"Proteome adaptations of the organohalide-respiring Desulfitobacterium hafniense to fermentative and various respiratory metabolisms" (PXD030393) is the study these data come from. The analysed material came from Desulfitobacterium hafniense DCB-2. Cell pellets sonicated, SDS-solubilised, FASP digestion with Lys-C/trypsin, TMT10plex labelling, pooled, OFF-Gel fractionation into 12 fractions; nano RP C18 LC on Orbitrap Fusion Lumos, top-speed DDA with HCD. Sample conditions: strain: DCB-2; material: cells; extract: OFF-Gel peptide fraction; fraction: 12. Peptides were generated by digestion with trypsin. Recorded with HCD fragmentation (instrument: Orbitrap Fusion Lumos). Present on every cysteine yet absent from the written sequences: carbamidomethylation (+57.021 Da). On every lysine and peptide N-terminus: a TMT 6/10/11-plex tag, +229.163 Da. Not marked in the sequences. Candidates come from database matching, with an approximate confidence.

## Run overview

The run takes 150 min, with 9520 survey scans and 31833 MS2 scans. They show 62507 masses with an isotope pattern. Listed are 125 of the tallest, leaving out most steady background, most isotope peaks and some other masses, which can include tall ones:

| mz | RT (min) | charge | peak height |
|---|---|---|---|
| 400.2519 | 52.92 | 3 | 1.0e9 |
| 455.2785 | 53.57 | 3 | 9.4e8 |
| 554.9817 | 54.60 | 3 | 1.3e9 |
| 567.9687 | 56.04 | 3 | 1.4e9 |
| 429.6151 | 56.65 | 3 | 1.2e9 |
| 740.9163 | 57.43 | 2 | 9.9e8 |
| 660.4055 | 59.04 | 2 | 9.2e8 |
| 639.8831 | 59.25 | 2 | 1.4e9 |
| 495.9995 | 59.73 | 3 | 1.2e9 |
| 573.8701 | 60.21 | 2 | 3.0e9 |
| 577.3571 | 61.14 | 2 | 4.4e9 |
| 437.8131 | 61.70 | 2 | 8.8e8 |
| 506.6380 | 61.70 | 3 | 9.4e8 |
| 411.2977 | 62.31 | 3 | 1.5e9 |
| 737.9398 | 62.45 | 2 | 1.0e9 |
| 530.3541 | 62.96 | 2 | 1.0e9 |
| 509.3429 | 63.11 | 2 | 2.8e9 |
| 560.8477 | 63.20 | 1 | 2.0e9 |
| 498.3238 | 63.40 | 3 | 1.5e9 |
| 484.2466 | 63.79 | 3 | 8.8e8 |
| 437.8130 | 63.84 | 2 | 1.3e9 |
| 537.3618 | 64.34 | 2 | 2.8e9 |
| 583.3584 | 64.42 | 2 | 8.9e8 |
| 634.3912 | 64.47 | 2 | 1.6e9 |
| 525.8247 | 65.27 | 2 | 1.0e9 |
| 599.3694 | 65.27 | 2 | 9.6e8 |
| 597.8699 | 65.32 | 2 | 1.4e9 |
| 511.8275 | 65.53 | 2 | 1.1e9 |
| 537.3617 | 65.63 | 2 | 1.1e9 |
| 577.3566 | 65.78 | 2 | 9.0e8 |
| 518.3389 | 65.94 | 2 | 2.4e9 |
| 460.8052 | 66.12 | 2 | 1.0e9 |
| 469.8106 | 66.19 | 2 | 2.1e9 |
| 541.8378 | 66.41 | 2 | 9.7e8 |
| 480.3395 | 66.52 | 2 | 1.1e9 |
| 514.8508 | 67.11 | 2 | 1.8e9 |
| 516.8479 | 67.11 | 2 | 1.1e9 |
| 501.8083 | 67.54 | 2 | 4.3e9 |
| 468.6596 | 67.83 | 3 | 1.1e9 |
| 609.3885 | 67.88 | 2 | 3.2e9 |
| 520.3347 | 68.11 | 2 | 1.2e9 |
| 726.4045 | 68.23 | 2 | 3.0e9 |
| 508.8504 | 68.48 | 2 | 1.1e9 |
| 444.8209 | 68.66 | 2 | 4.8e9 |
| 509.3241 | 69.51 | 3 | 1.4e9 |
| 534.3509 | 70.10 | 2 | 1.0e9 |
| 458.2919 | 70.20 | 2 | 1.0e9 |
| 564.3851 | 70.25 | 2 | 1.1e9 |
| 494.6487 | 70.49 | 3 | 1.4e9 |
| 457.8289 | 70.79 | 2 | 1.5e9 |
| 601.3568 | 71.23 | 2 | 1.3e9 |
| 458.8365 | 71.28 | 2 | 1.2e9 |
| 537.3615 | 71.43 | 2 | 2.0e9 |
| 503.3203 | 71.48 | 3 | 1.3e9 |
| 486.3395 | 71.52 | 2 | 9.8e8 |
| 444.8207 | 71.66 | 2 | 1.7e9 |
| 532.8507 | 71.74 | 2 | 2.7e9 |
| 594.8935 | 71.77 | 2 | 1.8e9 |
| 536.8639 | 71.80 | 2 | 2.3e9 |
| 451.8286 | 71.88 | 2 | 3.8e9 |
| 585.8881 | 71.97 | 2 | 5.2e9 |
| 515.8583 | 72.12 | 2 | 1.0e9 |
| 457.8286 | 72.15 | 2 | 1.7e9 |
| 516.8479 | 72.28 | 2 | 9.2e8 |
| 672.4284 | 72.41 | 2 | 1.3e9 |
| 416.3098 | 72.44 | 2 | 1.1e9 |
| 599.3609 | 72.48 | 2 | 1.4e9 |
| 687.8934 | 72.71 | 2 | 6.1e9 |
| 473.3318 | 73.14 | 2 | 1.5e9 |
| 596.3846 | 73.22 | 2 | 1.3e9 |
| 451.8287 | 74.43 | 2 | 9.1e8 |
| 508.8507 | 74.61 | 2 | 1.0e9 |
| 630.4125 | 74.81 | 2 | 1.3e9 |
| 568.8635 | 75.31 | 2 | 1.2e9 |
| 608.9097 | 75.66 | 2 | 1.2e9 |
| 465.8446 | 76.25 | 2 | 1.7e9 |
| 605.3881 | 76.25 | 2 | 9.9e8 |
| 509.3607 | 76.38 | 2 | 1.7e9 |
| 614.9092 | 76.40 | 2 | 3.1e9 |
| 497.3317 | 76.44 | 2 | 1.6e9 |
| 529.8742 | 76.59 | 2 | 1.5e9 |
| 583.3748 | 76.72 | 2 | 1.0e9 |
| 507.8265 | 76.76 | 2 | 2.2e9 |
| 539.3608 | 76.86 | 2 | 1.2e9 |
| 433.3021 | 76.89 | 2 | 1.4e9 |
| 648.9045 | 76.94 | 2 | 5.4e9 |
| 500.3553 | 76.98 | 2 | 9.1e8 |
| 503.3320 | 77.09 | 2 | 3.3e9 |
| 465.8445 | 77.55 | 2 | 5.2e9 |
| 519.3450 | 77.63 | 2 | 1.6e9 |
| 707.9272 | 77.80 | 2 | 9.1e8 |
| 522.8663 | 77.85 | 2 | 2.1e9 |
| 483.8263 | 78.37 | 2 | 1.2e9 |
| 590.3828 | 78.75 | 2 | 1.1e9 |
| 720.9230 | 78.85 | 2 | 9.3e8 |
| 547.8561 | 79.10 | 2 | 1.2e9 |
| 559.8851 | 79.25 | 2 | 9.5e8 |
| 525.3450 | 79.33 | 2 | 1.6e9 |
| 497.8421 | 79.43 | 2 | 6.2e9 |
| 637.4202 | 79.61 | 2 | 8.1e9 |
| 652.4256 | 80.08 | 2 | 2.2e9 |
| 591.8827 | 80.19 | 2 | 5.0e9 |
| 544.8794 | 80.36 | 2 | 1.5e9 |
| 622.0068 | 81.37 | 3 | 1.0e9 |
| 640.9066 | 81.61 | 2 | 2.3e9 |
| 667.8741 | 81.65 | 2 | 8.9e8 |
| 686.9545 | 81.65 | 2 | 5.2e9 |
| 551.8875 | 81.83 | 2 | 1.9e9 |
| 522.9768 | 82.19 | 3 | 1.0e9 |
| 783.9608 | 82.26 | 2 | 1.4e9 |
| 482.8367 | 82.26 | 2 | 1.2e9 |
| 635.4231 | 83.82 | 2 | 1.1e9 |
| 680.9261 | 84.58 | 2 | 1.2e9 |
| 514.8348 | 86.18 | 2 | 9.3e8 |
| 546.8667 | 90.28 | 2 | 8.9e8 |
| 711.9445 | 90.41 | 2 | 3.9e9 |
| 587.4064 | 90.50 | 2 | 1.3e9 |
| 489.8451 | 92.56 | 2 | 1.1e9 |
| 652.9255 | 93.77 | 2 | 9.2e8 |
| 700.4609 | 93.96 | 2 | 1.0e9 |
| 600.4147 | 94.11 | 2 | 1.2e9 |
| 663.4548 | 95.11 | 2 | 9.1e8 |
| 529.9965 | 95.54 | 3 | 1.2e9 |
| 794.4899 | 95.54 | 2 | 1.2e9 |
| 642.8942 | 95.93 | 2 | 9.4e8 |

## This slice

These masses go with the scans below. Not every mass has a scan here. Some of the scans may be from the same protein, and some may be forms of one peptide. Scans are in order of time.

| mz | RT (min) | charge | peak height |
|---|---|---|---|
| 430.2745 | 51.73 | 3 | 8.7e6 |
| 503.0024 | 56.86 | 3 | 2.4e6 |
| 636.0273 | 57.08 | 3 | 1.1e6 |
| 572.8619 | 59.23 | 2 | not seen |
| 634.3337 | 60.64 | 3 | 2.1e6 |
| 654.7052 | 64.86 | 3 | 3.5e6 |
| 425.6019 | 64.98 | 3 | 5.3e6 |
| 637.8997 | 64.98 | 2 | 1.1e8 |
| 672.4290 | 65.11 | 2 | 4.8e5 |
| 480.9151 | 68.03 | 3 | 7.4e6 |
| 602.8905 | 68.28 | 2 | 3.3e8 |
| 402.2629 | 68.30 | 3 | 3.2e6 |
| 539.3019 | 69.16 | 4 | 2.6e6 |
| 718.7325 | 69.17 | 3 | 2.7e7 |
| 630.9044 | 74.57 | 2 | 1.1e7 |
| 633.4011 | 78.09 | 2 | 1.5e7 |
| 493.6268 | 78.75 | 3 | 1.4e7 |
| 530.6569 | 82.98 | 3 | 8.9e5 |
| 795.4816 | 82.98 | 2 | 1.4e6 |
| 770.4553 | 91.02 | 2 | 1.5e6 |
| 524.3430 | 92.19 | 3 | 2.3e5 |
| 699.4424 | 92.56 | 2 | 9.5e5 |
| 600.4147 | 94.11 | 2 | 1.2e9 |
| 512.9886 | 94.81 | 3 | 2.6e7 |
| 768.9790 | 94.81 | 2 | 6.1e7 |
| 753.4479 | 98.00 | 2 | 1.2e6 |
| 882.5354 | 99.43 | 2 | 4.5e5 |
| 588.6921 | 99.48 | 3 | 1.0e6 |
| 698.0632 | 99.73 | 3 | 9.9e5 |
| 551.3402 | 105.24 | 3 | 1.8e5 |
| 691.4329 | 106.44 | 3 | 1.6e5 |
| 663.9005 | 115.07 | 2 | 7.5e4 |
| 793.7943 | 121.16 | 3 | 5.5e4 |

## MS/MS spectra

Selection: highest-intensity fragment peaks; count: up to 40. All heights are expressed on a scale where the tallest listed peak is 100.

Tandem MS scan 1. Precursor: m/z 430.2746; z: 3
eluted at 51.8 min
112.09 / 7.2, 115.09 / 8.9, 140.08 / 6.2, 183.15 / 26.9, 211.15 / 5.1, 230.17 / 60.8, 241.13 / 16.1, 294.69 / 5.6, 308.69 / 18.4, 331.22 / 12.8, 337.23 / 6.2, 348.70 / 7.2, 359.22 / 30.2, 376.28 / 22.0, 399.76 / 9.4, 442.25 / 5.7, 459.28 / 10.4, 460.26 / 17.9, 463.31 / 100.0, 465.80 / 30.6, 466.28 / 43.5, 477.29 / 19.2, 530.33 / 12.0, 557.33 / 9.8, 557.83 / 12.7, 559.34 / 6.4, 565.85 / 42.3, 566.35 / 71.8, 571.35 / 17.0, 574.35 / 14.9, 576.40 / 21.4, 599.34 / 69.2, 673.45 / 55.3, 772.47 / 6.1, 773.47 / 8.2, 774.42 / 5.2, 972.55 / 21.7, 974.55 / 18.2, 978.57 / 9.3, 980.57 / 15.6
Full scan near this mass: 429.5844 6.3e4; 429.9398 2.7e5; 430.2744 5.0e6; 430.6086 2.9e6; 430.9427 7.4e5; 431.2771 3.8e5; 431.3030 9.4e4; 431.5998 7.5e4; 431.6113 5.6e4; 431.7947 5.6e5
First choice: ETRPISK (more likely than not, 70%); or ETRPLSK (less likely, 30%)
I/L variants: identical fragment masses.
Peak annotations for the first candidate: [(376.28, "y1"), (463.31, "y2"), (576.40, "y3"), (673.45, "y4"), (337.23, "y4++"), (465.80, "y6++"), (359.22, "b1"), (460.26, "b2"), (308.69, "b3++"), (442.25, "b2-H2O"), (599.34, "b3-NH3"), (348.70, "b4-NH3++"), (331.22, "a1"), (183.15, "int. PI-CO"), (211.15, "int. PI"), (112.09, "Imm-R-NH3"), (230.17, "intact tag")]

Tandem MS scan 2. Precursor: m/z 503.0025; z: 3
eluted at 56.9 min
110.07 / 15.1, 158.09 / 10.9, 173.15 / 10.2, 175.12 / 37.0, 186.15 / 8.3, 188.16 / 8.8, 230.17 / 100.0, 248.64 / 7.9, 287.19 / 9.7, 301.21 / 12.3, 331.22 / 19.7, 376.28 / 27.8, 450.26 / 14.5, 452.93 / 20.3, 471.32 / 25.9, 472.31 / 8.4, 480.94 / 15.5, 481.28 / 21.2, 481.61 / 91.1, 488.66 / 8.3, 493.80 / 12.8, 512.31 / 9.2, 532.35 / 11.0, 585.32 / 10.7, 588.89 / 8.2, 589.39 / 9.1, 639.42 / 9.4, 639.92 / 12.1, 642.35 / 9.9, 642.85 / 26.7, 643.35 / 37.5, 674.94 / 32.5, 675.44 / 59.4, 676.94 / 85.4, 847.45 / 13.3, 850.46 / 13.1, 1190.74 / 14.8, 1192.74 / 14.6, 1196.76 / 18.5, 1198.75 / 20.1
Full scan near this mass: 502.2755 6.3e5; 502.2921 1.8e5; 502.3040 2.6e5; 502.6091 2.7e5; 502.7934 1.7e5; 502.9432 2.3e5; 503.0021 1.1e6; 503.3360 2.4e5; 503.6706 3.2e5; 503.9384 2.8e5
First choice: TITQTKK (highly likely, 85%)
Peak annotations: [(376.28, "y1"), (532.35, "y5++"), (588.89, "y6++"), (331.22, "b1"), (230.17, "intact tag"), (589.39, "y6++ 13C")]

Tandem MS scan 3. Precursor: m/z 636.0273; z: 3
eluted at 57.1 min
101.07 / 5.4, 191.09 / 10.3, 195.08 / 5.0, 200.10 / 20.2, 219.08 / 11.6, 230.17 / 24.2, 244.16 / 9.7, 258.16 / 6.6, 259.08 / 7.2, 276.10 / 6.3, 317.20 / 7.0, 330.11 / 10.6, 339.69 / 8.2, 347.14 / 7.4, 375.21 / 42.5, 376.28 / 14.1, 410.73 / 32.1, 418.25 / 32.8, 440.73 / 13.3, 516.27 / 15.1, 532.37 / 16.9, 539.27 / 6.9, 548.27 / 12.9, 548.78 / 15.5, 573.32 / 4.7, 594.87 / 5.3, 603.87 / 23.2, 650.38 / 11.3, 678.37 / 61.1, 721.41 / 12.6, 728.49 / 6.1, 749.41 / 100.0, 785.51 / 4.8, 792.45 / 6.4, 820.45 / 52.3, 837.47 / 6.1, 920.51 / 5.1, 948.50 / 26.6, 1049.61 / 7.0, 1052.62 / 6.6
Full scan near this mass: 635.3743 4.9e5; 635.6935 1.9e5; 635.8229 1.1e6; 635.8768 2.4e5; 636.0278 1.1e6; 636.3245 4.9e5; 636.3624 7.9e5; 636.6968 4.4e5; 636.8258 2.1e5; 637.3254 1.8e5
First choice: STPHGGGGPGSGPVGVK (highly likely, 90%)
Peak annotations: [(376.28, "y1"), (532.37, "y3"), (728.49, "y5"), (785.51, "y6"), (317.20, "b1"), (418.25, "b2"), (440.73, "b8++"), (230.17, "intact tag")]

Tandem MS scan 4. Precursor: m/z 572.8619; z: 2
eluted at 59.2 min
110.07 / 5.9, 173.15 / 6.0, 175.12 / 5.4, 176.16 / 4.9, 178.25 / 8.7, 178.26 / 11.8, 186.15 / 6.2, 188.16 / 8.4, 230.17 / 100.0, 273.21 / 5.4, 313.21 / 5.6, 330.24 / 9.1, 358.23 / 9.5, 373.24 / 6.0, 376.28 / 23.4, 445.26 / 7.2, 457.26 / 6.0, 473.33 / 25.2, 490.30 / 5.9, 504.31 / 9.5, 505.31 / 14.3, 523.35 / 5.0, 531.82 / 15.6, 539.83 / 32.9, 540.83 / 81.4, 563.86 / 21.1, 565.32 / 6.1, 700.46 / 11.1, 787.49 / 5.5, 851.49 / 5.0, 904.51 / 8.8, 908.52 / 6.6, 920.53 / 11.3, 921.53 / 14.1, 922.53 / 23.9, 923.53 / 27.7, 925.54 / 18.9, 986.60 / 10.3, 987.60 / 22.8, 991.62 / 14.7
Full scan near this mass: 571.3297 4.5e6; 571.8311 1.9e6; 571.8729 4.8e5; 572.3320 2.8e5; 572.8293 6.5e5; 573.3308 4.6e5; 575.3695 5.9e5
First choice: AGGSGLPK (highly likely, 90%)
Peak annotations: [(376.28, "y1"), (473.33, "y2"), (787.49, "y6"), (358.23, "b2"), (273.21, "a1"), (330.24, "a2"), (563.86, "p-H2O++"), (230.17, "intact tag")]

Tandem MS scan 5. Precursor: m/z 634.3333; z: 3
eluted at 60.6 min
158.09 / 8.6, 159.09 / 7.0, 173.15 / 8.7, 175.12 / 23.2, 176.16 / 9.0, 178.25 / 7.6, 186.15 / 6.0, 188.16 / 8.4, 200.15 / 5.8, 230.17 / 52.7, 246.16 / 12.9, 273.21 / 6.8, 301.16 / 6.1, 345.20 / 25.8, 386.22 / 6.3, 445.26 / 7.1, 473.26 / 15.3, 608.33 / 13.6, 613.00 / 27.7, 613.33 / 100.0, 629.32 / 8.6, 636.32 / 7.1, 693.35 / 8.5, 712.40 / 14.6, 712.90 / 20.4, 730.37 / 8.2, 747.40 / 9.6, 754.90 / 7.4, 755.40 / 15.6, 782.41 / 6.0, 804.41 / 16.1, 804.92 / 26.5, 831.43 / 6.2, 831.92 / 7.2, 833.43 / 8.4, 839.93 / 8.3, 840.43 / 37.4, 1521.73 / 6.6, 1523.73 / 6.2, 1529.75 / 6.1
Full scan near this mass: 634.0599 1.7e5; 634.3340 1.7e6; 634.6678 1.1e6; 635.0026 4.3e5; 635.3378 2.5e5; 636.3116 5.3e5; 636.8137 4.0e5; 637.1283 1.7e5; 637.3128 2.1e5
First choice: none found

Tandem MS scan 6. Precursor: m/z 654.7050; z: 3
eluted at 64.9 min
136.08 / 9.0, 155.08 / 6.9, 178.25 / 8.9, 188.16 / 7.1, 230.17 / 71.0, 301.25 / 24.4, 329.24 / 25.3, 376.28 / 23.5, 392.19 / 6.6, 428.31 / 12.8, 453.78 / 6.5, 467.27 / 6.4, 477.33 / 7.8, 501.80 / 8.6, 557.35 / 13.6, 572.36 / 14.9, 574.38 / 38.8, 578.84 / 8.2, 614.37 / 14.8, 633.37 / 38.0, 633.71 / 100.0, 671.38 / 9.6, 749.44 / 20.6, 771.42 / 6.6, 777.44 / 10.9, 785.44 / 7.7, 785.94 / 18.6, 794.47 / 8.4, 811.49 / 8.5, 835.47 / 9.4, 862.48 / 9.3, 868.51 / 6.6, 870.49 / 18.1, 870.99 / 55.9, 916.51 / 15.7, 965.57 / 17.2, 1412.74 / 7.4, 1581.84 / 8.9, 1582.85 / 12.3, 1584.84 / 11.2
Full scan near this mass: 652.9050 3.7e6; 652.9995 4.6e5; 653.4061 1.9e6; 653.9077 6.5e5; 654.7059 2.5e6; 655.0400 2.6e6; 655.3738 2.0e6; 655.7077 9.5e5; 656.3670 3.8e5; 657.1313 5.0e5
First choice: VVEGYRPGPGM[Oxidation]PTK (almost certain, 98%)
Peak annotations: [(376.28, "y1"), (477.33, "y2"), (574.38, "y3"), (329.24, "b1"), (428.31, "b2"), (557.35, "b3"), (614.37, "b4"), (777.44, "b5"), (467.27, "b6++"), (811.49, "y6-CH4SO"), (868.51, "y7-CH4SO"), (965.57, "y8-CH4SO"), (916.51, "b6-NH3"), (301.25, "a1"), (749.44, "a5"), (633.37, "p-CH4SO+++"), (136.08, "Imm-Y"), (230.17, "intact tag")]

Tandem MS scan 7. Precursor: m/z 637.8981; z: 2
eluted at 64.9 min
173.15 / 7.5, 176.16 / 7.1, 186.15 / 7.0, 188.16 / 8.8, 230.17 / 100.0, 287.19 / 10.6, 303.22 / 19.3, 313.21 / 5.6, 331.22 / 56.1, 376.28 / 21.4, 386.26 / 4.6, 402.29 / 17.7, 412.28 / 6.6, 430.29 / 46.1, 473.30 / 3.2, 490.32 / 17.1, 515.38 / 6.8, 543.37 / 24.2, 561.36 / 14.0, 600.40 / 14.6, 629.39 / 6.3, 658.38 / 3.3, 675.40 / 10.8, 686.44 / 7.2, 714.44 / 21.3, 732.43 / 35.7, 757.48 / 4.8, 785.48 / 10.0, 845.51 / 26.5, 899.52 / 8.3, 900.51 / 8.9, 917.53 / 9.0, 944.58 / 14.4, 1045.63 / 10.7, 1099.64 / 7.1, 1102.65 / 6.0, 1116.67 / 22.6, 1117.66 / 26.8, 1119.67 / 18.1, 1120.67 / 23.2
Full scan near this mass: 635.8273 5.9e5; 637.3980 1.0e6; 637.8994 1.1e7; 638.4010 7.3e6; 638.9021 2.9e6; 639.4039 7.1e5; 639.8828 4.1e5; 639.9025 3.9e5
First choice: TVLGNANK (almost certain, 99%)
Peak annotations: [(376.28, "y1"), (490.32, "y2"), (561.36, "y3"), (675.40, "y4"), (732.43, "y5"), (845.51, "y6"), (944.58, "y7"), (331.22, "b1"), (430.29, "b2"), (543.37, "b3"), (600.40, "b4"), (714.44, "b5"), (785.48, "b6"), (899.52, "b7"), (473.30, "y2-NH3"), (658.38, "y4-NH3"), (412.28, "b2-H2O"), (303.22, "a1"), (402.29, "a2"), (515.38, "a3"), (686.44, "a5"), (757.48, "a6"), (629.39, "p-NH3++"), (230.17, "intact tag")]

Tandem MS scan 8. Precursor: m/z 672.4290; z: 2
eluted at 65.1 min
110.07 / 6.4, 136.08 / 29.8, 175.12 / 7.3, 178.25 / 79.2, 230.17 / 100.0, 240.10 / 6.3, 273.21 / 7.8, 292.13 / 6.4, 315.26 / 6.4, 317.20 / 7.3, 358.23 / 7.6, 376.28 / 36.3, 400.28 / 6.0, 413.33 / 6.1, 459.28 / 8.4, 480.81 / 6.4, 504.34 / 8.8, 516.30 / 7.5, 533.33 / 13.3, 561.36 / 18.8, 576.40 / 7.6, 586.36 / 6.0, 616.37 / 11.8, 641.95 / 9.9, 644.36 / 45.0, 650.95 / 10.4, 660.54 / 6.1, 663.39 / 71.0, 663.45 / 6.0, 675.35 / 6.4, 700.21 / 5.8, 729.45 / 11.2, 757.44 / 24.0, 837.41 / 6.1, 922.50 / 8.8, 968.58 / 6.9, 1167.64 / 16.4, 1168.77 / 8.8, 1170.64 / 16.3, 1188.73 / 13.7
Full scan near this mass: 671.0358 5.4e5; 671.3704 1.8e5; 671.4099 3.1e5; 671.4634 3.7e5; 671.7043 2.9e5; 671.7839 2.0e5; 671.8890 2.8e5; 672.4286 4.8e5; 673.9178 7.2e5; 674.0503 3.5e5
First choice: no reliable match

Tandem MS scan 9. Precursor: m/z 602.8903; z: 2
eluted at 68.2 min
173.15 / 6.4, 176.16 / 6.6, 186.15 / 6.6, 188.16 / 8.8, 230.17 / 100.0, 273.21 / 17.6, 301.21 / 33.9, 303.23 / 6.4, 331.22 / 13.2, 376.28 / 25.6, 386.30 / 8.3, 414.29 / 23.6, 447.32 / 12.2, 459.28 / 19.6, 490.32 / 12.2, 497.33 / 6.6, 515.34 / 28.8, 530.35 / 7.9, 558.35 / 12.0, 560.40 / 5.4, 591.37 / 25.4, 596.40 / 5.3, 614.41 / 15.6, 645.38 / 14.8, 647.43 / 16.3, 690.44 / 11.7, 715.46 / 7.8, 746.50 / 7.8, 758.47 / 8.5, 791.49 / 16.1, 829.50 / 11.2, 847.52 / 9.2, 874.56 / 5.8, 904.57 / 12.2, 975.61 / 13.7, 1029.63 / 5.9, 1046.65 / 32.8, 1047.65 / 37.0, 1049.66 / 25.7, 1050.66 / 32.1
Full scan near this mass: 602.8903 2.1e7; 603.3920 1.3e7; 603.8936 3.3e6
First choice: TQVSLAK (almost certain, 99%)
Peak annotations: [(376.28, "y1"), (447.32, "y2"), (560.40, "y3"), (647.43, "y4"), (746.50, "y5"), (874.56, "y6"), (331.22, "b1"), (459.28, "b2"), (558.35, "b3"), (645.38, "b4"), (758.47, "b5"), (829.50, "b6"), (303.23, "a1"), (530.35, "a3"), (230.17, "intact tag")]

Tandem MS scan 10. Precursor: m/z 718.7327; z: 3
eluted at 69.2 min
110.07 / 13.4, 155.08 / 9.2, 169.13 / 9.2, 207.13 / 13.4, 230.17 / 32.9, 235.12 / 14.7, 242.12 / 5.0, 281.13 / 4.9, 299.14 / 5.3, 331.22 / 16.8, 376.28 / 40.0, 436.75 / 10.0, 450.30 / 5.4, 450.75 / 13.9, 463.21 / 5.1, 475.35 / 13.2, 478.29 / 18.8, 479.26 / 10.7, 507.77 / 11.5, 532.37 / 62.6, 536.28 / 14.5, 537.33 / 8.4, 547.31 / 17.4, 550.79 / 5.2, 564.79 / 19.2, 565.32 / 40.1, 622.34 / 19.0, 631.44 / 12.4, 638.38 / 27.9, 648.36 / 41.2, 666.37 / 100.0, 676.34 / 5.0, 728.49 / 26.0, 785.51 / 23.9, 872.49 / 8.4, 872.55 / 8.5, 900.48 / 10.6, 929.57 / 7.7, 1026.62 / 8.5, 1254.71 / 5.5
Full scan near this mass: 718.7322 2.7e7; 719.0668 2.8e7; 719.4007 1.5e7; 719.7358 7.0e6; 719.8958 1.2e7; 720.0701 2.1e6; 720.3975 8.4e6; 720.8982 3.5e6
Relative to scan 3, the neutral mass is about 248.12 Da heavier. Shared peaks include that scan's y1, y3, y5 and y6. Moved by the same mass, divided by the ion's charge: scan 3's b1 to 565.32 (b3 here), b2 to 666.37 (b4 here), b8++ to 564.79 (b10++ here).
First choice: TFSTPHGGGGPGSGPVGVK (almost certain, 99%)
Peak annotations: [(376.28, "y1"), (475.35, "y2"), (532.37, "y3"), (631.44, "y4"), (728.49, "y5"), (785.51, "y6"), (872.55, "y7"), (929.57, "y8"), (1026.62, "y9"), (1254.71, "y13"), (331.22, "b1"), (478.29, "b2"), (565.32, "b3"), (666.37, "b4"), (900.48, "b6"), (450.75, "b6++"), (479.26, "b7++"), (507.77, "b8++"), (536.28, "b9++"), (564.79, "b10++"), (547.31, "b3-H2O"), (648.36, "b4-H2O"), (676.34, "b13-H2O++"), (450.30, "a2"), (537.33, "a3"), (638.38, "a4"), (872.49, "a6"), (155.08, "int. GP"), (207.13, "int. PH-CO"), (235.12, "int. PH"), (242.12, "int. PGS"), (299.14, "int. GPGS"), (463.21, "int. PHGGGG"), (110.07, "Imm-H"), (230.17, "intact tag")]

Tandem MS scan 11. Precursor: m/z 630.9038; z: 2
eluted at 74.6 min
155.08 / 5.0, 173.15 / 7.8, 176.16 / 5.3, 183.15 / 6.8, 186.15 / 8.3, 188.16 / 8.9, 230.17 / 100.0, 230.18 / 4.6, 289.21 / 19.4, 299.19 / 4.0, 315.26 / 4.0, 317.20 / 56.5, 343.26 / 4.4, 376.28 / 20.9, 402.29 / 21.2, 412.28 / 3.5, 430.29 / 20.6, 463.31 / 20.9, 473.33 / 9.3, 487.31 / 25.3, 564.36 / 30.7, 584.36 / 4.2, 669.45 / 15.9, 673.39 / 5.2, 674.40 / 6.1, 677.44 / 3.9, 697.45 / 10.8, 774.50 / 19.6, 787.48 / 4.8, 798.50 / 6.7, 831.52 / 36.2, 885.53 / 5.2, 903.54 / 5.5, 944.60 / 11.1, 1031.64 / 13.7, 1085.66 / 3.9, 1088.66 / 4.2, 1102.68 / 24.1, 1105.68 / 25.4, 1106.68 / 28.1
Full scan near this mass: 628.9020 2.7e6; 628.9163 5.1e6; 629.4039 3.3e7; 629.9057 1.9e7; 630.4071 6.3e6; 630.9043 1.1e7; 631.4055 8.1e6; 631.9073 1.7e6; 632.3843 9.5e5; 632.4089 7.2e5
First choice: SIGPITSK (almost certain, 99%)
Peak annotations: [(376.28, "y1"), (463.31, "y2"), (564.36, "y3"), (677.44, "y4"), (774.50, "y5"), (831.52, "y6"), (944.60, "y7"), (317.20, "b1"), (430.29, "b2"), (487.31, "b3"), (584.36, "b4"), (697.45, "b5"), (798.50, "b6"), (885.53, "b7"), (412.28, "b2-H2O"), (289.21, "a1"), (402.29, "a2"), (669.45, "a5"), (155.08, "int. GP"), (230.17, "intact tag")]

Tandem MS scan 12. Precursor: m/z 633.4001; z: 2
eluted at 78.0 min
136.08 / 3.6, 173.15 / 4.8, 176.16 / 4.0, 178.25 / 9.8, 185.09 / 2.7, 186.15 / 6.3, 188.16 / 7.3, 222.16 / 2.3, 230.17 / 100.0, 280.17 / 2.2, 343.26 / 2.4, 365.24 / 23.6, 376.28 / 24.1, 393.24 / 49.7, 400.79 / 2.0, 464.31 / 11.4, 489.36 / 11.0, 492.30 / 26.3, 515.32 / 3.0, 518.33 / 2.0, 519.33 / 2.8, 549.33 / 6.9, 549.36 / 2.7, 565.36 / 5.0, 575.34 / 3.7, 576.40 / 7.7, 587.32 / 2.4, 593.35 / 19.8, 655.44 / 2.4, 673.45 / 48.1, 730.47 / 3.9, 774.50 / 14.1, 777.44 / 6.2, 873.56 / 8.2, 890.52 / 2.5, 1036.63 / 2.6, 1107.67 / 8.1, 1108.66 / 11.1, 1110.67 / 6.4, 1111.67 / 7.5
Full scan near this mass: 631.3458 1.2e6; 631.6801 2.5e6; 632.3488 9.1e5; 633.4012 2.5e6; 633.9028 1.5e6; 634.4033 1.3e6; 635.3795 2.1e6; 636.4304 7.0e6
First choice: YVTPSLK (almost certain, 99%)
Peak annotations: [(376.28, "y1"), (489.36, "y2"), (576.40, "y3"), (673.45, "y4"), (774.50, "y5"), (873.56, "y6"), (393.24, "b1"), (492.30, "b2"), (593.35, "b3"), (777.44, "b5"), (890.52, "b6"), (655.44, "y4-H2O"), (575.34, "b3-H2O"), (365.24, "a1"), (464.31, "a2"), (565.36, "a3"), (185.09, "int. PS"), (136.08, "Imm-Y"), (230.17, "intact tag")]

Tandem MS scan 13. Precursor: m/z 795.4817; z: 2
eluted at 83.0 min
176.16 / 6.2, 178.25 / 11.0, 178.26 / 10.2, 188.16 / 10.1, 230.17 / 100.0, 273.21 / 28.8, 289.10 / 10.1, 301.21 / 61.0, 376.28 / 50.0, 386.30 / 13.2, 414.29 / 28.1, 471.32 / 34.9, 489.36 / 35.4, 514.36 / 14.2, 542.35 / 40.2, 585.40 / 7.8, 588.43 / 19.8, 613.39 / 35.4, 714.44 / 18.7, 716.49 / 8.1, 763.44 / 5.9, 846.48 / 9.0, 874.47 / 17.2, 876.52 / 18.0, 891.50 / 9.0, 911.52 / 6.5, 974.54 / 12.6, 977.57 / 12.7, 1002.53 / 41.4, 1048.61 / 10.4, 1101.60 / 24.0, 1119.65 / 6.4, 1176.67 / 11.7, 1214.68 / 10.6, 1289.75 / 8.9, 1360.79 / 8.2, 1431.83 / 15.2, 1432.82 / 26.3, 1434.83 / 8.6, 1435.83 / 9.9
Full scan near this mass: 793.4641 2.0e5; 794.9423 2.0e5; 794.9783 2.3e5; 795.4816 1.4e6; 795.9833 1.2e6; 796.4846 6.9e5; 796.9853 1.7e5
First choice: ALGAATCQVLK (almost certain, 99%)
Peak annotations: [(376.28, "y1"), (489.36, "y2"), (588.43, "y3"), (716.49, "y4"), (876.52, "y5"), (977.57, "y6"), (1048.61, "y7"), (1119.65, "y8"), (1176.67, "y9"), (1289.75, "y10"), (301.21, "b1"), (414.29, "b2"), (471.32, "b3"), (542.35, "b4"), (613.39, "b5"), (714.44, "b6"), (874.47, "b7"), (1002.53, "b8"), (1101.60, "b9"), (1214.68, "b10"), (273.21, "a1"), (386.30, "a2"), (514.36, "a4"), (585.40, "a5"), (846.48, "a7"), (974.54, "a8"), (289.10, "int. CQ"), (230.17, "intact tag")]

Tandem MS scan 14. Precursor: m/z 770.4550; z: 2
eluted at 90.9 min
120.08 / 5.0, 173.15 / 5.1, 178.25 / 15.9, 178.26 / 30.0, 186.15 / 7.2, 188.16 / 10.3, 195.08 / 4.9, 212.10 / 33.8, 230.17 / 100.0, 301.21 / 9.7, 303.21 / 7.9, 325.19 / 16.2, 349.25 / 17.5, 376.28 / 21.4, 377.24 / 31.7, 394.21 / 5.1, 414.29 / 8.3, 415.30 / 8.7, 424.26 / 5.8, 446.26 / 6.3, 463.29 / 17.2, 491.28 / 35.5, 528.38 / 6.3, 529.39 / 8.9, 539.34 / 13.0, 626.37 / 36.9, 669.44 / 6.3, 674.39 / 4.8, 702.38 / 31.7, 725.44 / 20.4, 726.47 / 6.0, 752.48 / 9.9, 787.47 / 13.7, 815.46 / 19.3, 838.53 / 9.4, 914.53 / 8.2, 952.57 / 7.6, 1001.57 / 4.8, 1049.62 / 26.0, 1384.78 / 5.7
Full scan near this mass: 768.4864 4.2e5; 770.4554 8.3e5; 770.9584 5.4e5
First choice: FNPNIVSYK (almost certain, 99%)
Peak annotations: [(376.28, "y1"), (539.34, "y2"), (626.37, "y3"), (725.44, "y4"), (838.53, "y5"), (952.57, "y6"), (1049.62, "y7"), (377.24, "b1"), (491.28, "b2"), (702.38, "b4"), (815.46, "b5"), (914.53, "b6"), (1001.57, "b7"), (349.25, "a1"), (463.29, "a2"), (674.39, "a4"), (787.47, "a5"), (212.10, "int. NP"), (325.19, "int. PNI"), (424.26, "int. PNIV"), (120.08, "Imm-F"), (230.17, "intact tag")]

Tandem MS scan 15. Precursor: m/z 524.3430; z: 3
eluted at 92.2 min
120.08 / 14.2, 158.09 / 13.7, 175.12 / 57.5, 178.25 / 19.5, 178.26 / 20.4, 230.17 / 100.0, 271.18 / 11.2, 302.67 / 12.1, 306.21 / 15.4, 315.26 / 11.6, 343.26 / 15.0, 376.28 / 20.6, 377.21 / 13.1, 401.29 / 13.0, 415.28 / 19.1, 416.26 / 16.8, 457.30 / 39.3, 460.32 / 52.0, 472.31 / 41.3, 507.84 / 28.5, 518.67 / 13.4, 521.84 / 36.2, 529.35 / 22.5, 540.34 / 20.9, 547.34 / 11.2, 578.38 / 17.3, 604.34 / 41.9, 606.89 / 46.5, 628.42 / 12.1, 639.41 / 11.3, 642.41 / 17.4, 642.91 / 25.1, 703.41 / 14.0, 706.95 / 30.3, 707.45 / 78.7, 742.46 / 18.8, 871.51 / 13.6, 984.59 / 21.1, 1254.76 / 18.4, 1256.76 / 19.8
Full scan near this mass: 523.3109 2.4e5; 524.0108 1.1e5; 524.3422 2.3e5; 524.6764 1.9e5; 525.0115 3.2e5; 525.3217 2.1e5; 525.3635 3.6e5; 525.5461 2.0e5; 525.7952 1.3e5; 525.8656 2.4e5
First choice: KLENVLGALR (almost certain, 99%)
Peak annotations: [(175.12, "y1"), (416.26, "y4"), (529.35, "y5"), (628.42, "y6"), (742.46, "y7"), (871.51, "y8"), (984.59, "y9"), (415.28, "b3++"), (472.31, "b4++"), (521.84, "b5++"), (578.38, "b6++"), (606.89, "b7++"), (642.41, "b8++"), (158.09, "y1-NH3"), (271.18, "y2-NH3"), (230.17, "intact tag"), (642.91, "b8++ 13C")]

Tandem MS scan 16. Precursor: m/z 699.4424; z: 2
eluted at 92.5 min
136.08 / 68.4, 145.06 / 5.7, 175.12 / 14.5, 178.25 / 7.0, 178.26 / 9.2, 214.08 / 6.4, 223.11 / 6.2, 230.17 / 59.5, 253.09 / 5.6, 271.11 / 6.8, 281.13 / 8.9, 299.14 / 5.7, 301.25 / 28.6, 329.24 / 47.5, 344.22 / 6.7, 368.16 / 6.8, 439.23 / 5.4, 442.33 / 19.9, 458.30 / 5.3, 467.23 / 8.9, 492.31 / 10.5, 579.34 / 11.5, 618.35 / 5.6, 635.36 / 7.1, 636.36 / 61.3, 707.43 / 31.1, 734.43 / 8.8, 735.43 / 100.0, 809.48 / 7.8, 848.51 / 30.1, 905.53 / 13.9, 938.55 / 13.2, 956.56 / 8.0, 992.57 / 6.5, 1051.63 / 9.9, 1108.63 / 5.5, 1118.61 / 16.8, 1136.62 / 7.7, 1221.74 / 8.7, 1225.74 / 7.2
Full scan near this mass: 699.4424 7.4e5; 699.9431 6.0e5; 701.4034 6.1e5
First choice: VLP[Oxidation]GQSVLLAR (less likely, 35%)
Peak annotations: [(175.12, "y1"), (956.56, "y9"), (329.24, "b1"), (442.33, "b2"), (938.55, "y9-H2O"), (1051.63, "y10-H2O"), (809.48, "b6-H2O"), (301.25, "a1"), (299.14, "int. P[Oxidation]GQ"), (230.17, "intact tag")]

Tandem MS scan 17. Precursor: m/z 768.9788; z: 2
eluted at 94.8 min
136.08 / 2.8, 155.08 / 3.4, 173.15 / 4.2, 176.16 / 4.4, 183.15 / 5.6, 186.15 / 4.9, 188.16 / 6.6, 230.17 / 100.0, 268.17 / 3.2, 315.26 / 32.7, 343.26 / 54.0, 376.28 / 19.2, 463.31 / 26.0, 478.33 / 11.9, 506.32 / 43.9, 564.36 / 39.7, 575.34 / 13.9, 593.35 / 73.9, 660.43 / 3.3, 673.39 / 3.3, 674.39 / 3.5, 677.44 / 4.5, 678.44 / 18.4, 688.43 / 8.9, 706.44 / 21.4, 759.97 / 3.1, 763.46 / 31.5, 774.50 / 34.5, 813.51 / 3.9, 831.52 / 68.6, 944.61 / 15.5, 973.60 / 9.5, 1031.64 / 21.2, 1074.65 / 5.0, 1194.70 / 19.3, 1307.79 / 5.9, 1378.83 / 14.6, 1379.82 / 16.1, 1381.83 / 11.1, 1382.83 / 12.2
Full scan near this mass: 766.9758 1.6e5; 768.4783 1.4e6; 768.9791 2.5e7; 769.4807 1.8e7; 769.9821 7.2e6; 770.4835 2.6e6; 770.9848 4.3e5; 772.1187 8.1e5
Relative to scan 11, this peptide measures about 276.15 Da heavier. Shared peaks include scan 11's y1, y2, y3, y4, y5, y6 and y7. Moved by the same mass: that scan's b1 to 593.35 (b3 here), b2 to 706.44 (b4 here), b3 to 763.46 (b5 here), b5 to 973.60 (b7 here), b6 to 1074.65 (b8 here).
First choice: LYSIGPITSK (almost certain, 99%)
Peak annotations: [(376.28, "y1"), (463.31, "y2"), (564.36, "y3"), (677.44, "y4"), (774.50, "y5"), (831.52, "y6"), (944.61, "y7"), (1031.64, "y8"), (1194.70, "y9"), (343.26, "b1"), (506.32, "b2"), (593.35, "b3"), (706.44, "b4"), (763.46, "b5"), (973.60, "b7"), (1074.65, "b8"), (813.51, "y6-H2O"), (575.34, "b3-H2O"), (688.43, "b4-H2O"), (315.26, "a1"), (478.33, "a2"), (678.44, "a4"), (759.97, "p-H2O++"), (155.08, "int. GP"), (268.17, "int. IGP"), (136.08, "Imm-Y"), (230.17, "intact tag")]

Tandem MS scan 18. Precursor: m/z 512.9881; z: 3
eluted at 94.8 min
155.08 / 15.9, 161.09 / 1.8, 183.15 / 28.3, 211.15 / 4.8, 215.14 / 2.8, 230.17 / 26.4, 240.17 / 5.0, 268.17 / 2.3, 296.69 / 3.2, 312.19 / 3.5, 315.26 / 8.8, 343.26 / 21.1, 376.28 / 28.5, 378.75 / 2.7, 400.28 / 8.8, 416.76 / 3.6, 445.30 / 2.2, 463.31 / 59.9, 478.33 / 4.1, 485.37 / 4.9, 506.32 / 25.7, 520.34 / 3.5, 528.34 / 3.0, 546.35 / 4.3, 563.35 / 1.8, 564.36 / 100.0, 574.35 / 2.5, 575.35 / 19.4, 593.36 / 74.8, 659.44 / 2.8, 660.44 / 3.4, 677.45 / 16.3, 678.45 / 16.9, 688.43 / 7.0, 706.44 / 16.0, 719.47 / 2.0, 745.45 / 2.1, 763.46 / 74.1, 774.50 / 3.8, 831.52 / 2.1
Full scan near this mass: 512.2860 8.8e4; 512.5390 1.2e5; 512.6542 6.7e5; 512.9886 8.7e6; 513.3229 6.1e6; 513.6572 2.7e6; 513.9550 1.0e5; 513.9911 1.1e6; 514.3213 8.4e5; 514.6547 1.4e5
The same neutral mass as scan 17, at another charge and at about the same time. Recurring here: that scan's b4, b5, y1, y2, y3, y4, y5 and y6.
First choice: LYSIGPITSK (almost certain, 99%)
Peak annotations: [(376.28, "y1"), (463.31, "y2"), (564.36, "y3"), (677.45, "y4"), (774.50, "y5"), (831.52, "y6"), (343.26, "b1"), (506.32, "b2"), (593.36, "b3"), (706.44, "b4"), (763.46, "b5"), (445.30, "y2-H2O"), (546.35, "y3-H2O"), (659.44, "y4-H2O"), (378.75, "y5-H2O++"), (575.35, "b3-H2O"), (688.43, "b4-H2O"), (745.45, "b5-H2O"), (315.26, "a1"), (478.33, "a2"), (678.45, "a4"), (155.08, "int. GP"), (183.15, "int. PI-CO"), (211.15, "int. PI"), (215.14, "int. IT"), (268.17, "int. IGP"), (312.19, "int. PIT"), (230.17, "intact tag")]

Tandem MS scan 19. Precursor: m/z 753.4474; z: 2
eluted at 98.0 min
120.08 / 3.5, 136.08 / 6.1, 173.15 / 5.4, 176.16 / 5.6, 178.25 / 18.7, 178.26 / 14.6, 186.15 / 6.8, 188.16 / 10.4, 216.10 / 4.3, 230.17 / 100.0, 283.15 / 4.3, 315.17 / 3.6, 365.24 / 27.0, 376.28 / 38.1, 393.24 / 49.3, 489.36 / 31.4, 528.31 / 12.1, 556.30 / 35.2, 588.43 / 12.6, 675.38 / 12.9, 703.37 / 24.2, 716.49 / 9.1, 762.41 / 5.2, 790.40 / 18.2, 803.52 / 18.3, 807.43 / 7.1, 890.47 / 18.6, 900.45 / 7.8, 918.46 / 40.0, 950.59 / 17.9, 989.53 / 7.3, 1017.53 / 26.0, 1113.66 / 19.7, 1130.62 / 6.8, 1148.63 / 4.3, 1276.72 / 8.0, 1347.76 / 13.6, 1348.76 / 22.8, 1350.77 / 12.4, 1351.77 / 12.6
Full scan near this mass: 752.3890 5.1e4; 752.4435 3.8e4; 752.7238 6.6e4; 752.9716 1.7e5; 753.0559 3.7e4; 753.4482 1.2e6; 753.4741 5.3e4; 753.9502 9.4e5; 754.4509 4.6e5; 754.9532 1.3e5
First choice: YYFSQVLK (almost certain, 99%)
Peak annotations: [(376.28, "y1"), (489.36, "y2"), (588.43, "y3"), (716.49, "y4"), (803.52, "y5"), (950.59, "y6"), (1113.66, "y7"), (393.24, "b1"), (556.30, "b2"), (703.37, "b3"), (790.40, "b4"), (918.46, "b5"), (1017.53, "b6"), (1130.62, "b7"), (900.45, "b5-H2O"), (365.24, "a1"), (528.31, "a2"), (675.38, "a3"), (762.41, "a4"), (890.47, "a5"), (989.53, "a6"), (216.10, "int. SQ"), (315.17, "int. SQV"), (120.08, "Imm-F"), (136.08, "Imm-Y"), (230.17, "intact tag")]

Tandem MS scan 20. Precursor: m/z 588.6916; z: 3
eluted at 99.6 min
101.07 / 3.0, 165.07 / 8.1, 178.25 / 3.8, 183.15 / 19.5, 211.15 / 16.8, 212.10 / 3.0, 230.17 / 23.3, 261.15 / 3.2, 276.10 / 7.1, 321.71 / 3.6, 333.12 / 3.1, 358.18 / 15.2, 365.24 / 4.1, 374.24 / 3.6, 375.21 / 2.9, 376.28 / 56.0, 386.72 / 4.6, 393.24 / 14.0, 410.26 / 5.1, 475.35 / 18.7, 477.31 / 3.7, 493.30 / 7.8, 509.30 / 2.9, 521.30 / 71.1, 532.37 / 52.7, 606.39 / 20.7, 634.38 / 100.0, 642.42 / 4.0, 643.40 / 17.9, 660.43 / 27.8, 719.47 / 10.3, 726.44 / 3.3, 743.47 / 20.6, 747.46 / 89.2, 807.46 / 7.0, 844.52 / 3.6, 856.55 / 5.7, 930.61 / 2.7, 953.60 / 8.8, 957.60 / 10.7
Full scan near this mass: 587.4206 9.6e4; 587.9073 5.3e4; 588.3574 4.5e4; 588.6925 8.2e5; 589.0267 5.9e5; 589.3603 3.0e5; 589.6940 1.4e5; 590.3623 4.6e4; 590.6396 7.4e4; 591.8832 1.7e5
First choice: YQLLPLM[Oxidation]QGVK (almost certain, 99%)
Peak annotations: [(376.28, "y1"), (475.35, "y2"), (532.37, "y3"), (660.43, "y4"), (807.46, "y5"), (509.30, "y7++"), (393.24, "b1"), (521.30, "b2"), (634.38, "b3"), (747.46, "b4"), (844.52, "b5"), (957.60, "b6"), (642.42, "y4-H2O"), (643.40, "y4-NH3"), (743.47, "y5-CH4SO"), (856.55, "y6-CH4SO"), (953.60, "y7-CH4SO"), (477.31, "y7-CH4SO++"), (365.24, "a1"), (493.30, "a2"), (606.39, "a3"), (719.47, "a4"), (183.15, "int. LP-CO"), (211.15, "int. LP"), (276.10, "int. M[Oxidation]Q"), (333.12, "int. M[Oxidation]QG"), (358.18, "int. PLM[Oxidation]"), (101.07, "Imm-Q"), (230.17, "intact tag")]

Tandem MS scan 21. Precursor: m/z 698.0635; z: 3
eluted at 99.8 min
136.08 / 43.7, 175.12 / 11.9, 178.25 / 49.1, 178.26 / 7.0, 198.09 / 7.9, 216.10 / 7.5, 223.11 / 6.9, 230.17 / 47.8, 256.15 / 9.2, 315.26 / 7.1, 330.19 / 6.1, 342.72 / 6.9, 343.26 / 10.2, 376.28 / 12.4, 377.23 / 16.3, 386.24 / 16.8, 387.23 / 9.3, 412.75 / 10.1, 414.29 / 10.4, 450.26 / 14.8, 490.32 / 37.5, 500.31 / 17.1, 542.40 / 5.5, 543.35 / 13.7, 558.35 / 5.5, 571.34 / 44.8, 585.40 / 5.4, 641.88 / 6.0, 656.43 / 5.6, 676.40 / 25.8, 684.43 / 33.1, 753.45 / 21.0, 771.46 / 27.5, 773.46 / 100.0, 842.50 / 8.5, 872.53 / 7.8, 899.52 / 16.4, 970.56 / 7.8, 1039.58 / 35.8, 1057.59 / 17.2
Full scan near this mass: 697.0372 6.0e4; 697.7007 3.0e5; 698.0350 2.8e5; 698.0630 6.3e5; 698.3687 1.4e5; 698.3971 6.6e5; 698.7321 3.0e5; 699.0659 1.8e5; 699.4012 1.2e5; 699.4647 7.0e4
First choice: GVNALSAGASYVPWNK (almost certain, 99%)
Peak annotations: [(376.28, "y1"), (490.32, "y2"), (676.40, "y3"), (773.46, "y4"), (387.23, "y4++"), (872.53, "y5"), (500.31, "b3"), (571.34, "b4"), (684.43, "b5"), (771.46, "b6"), (842.50, "b7"), (899.52, "b8"), (970.56, "b9"), (1057.59, "b10"), (330.19, "y3-NH3++"), (753.45, "b6-H2O"), (1039.58, "b10-H2O"), (543.35, "a4"), (656.43, "a5"), (198.09, "int. SAG-H2O"), (216.10, "int. SAG"), (136.08, "Imm-Y"), (230.17, "intact tag")]

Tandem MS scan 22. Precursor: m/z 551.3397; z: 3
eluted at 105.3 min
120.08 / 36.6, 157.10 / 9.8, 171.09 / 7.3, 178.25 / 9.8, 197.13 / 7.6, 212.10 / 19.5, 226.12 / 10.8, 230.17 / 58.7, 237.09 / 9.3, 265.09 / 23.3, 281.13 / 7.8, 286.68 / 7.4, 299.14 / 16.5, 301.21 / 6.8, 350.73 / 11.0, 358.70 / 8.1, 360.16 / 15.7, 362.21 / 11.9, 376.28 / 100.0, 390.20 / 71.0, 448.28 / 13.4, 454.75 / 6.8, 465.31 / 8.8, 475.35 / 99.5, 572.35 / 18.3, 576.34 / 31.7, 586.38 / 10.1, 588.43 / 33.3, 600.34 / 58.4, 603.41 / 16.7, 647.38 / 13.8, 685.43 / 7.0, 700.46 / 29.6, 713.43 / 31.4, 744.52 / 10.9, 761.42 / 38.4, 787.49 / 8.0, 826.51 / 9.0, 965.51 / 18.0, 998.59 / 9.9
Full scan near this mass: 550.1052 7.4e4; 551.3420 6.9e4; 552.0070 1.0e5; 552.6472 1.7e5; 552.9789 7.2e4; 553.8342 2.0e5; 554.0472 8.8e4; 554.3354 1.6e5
First choice: AFQANFGVLVK (almost certain, 99%)
Peak annotations: [(376.28, "y1"), (475.35, "y2"), (588.43, "y3"), (744.52, "y5"), (301.21, "b1"), (448.28, "b2"), (576.34, "b3"), (647.38, "b4"), (761.42, "b5"), (965.51, "b7"), (157.10, "int. GV"), (120.08, "Imm-F"), (230.17, "intact tag")]

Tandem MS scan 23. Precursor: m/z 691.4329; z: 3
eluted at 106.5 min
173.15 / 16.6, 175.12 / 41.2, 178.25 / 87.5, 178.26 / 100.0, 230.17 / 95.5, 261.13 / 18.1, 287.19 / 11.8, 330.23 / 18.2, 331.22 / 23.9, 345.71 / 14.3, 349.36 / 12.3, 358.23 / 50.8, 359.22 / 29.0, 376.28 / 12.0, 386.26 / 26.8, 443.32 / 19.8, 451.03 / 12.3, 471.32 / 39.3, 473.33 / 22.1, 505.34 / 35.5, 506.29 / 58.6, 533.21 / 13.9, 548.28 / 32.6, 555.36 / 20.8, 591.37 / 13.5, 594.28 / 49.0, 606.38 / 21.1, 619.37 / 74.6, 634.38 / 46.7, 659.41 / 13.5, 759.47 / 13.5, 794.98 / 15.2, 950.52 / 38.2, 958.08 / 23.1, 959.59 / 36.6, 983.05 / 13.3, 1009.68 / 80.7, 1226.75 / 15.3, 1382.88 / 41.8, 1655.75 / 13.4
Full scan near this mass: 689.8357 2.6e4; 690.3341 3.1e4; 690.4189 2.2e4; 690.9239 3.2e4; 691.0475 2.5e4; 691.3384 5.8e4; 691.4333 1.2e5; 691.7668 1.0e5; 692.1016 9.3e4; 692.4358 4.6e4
First choice: EFLAPYLPKPVAIR (almost certain, 99%)
Peak annotations: [(175.12, "y1"), (555.36, "y5"), (1009.68, "y7"), (505.34, "y7++"), (1382.88, "y10"), (359.22, "b1"), (506.29, "b2"), (619.37, "b3"), (950.52, "b6"), (759.47, "b9++"), (331.22, "a1"), (591.37, "a3"), (230.17, "intact tag")]

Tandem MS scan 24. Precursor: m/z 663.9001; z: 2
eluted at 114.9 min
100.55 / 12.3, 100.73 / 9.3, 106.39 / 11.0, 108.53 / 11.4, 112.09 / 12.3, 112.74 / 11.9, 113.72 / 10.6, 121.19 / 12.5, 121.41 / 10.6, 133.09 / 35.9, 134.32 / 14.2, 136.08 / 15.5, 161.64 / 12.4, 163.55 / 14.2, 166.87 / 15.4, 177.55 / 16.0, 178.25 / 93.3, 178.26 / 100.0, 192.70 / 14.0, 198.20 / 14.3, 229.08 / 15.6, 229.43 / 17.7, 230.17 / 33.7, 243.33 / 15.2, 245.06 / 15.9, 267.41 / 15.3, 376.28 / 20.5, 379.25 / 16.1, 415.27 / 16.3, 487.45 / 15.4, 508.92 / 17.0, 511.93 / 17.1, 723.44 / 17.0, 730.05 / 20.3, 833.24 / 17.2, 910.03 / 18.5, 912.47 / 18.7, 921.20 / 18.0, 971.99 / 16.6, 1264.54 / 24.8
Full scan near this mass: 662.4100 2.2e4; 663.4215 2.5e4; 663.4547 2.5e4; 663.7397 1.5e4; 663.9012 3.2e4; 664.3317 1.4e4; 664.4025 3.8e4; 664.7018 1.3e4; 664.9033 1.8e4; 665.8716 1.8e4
First choice: not identified

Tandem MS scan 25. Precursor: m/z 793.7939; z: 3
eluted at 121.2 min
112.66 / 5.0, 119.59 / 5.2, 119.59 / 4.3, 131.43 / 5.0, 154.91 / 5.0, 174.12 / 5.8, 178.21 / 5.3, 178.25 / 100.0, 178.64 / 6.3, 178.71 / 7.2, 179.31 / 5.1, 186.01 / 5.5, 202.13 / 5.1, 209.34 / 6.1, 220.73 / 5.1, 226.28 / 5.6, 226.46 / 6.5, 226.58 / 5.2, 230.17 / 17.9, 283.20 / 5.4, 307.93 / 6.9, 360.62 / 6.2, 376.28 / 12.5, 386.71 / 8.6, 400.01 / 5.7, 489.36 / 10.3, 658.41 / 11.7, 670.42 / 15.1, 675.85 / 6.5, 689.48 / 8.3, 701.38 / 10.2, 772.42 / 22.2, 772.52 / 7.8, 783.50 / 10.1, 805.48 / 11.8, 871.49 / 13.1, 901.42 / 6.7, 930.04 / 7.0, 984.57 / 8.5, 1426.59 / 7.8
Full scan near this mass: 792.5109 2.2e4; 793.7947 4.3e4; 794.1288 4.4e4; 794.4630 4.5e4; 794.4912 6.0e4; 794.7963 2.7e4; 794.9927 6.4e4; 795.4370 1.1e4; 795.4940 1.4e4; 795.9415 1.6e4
First choice: AASQNAVLNANFLM[Oxidation]SILK (highly likely, 90%)
Peak annotations: [(376.28, "y1"), (489.36, "y2"), (689.48, "y4"), (701.38, "b5"), (772.42, "b6"), (871.49, "b7"), (984.57, "b8"), (772.52, "y5-CH4SO"), (230.17, "intact tag")]

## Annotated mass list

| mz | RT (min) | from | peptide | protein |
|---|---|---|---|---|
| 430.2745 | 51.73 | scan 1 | ETRPISK (I or L uncertain) | rpsQ |
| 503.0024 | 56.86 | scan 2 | TITQTKK | rpsQ |
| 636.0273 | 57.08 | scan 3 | STPHGGGGPGSGPVGVK | gcvPB |
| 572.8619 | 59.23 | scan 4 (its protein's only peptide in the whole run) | AGGSGLPK | Molybdopterin oxidoreductase (B8FXT6) (rests on one peptide) |
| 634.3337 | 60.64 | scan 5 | no label | - |
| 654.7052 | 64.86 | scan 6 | VVEGYRPGPGM[Oxidation]PTK | Transposase IS4 family protein (B8G0N5) |
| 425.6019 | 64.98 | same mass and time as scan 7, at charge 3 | TVLGNANK | uroporphyrinogen-III C-methyltransferase (B8G2M1) |
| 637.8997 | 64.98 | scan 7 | TVLGNANK | uroporphyrinogen-III C-methyltransferase (B8G2M1) |
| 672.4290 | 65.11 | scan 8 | no label | - |
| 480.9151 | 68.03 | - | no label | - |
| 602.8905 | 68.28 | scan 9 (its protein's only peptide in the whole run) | TQVSLAK | histidine kinase (B8G182) (rests on one peptide) |
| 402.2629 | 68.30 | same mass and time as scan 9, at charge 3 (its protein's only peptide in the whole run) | TQVSLAK | histidine kinase (B8G182) (rests on one peptide) |
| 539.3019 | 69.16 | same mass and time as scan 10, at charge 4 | TFSTPHGGGGPGSGPVGVK | gcvPB |
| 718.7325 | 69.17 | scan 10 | TFSTPHGGGGPGSGPVGVK | gcvPB |
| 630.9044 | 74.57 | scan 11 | SIGPITSK | uroporphyrinogen-III C-methyltransferase (B8G2M1) |
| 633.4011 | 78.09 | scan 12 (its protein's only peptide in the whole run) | YVTPSLK | Peptidase C39-like domain-containing protein (B8FT23) (rests on one peptide) |
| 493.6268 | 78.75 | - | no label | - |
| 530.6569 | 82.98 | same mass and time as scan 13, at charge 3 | ALGAATCQVLK | Transposase IS4 family protein (B8G0N5) |
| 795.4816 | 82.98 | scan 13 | ALGAATCQVLK | Transposase IS4 family protein (B8G0N5) |
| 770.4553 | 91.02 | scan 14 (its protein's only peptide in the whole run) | FNPNIVSYK | msrA (rests on one peptide) |
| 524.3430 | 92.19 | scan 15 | KLENVLGALR | Chromosome segregation ATPase-like protein (B8FVU9) |
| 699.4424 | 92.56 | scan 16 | VLP[Oxidation]GQSVLLAR (only a guess) | uroporphyrinogen-III C-methyltransferase (B8G2M1), if the peptide is right |
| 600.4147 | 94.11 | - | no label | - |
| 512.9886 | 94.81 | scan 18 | LYSIGPITSK | uroporphyrinogen-III C-methyltransferase (B8G2M1) |
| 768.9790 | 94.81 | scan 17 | LYSIGPITSK | uroporphyrinogen-III C-methyltransferase (B8G2M1) |
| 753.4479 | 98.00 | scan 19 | YYFSQVLK | Chromosome segregation ATPase-like protein (B8FVU9) |
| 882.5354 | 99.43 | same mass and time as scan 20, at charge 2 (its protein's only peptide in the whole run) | YQLLPLM[Oxidation]QGVK | Restriction modification system DNA specificity domain protein (B8FSH6) (rests on one peptide) |
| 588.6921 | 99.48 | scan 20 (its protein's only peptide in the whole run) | YQLLPLM[Oxidation]QGVK | Restriction modification system DNA specificity domain protein (B8FSH6) (rests on one peptide) |
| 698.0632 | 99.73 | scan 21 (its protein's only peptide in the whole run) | GVNALSAGASYVPWNK | TIGR04076 family protein (B8FXH6) (rests on one peptide) |
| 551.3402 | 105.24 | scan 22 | AFQANFGVLVK | gcvPB |
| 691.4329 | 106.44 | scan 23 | EFLAPYLPKPVAIR | gcvPB |
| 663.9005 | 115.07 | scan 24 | no label | - |
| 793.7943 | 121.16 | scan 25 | AASQNAVLNANFLM[Oxidation]SILK | gcvPB |

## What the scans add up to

- Scans 1 and 2: 2 peptides of Small ribosomal subunit protein uS17 (rpsQ, B8G1X5). These scans cover residues 38-44 and 64-70 of its 86 residues.
- Scans 3, 10, 22, 23 and 25: 5 peptides of Probable glycine dehydrogenase (decarboxylating) subunit 2 (gcvPB, B8FT30). These scans cover residues 273-305, 326-336 and 351-368 of its 487 residues.
- Scans 6 and 13: 2 peptides of Transposase IS4 family protein (Dhaf_0236, B8G0N5). These scans cover residues 19-32 and 515-525 of its 596 residues.
- Scans 7, 11, 17 and 18: 3 peptides of uroporphyrinogen-III C-methyltransferase (Dhaf_3353, B8G2M1). These scans cover residues 415-422 and 464-473 of its 504 residues. Scan 16 may belong here too.
- Scans 15 and 19: 2 peptides of Chromosome segregation ATPase-like protein (Dhaf_0670, B8FVU9). These scans cover residues 387-396 and 992-999 of its 1159 residues.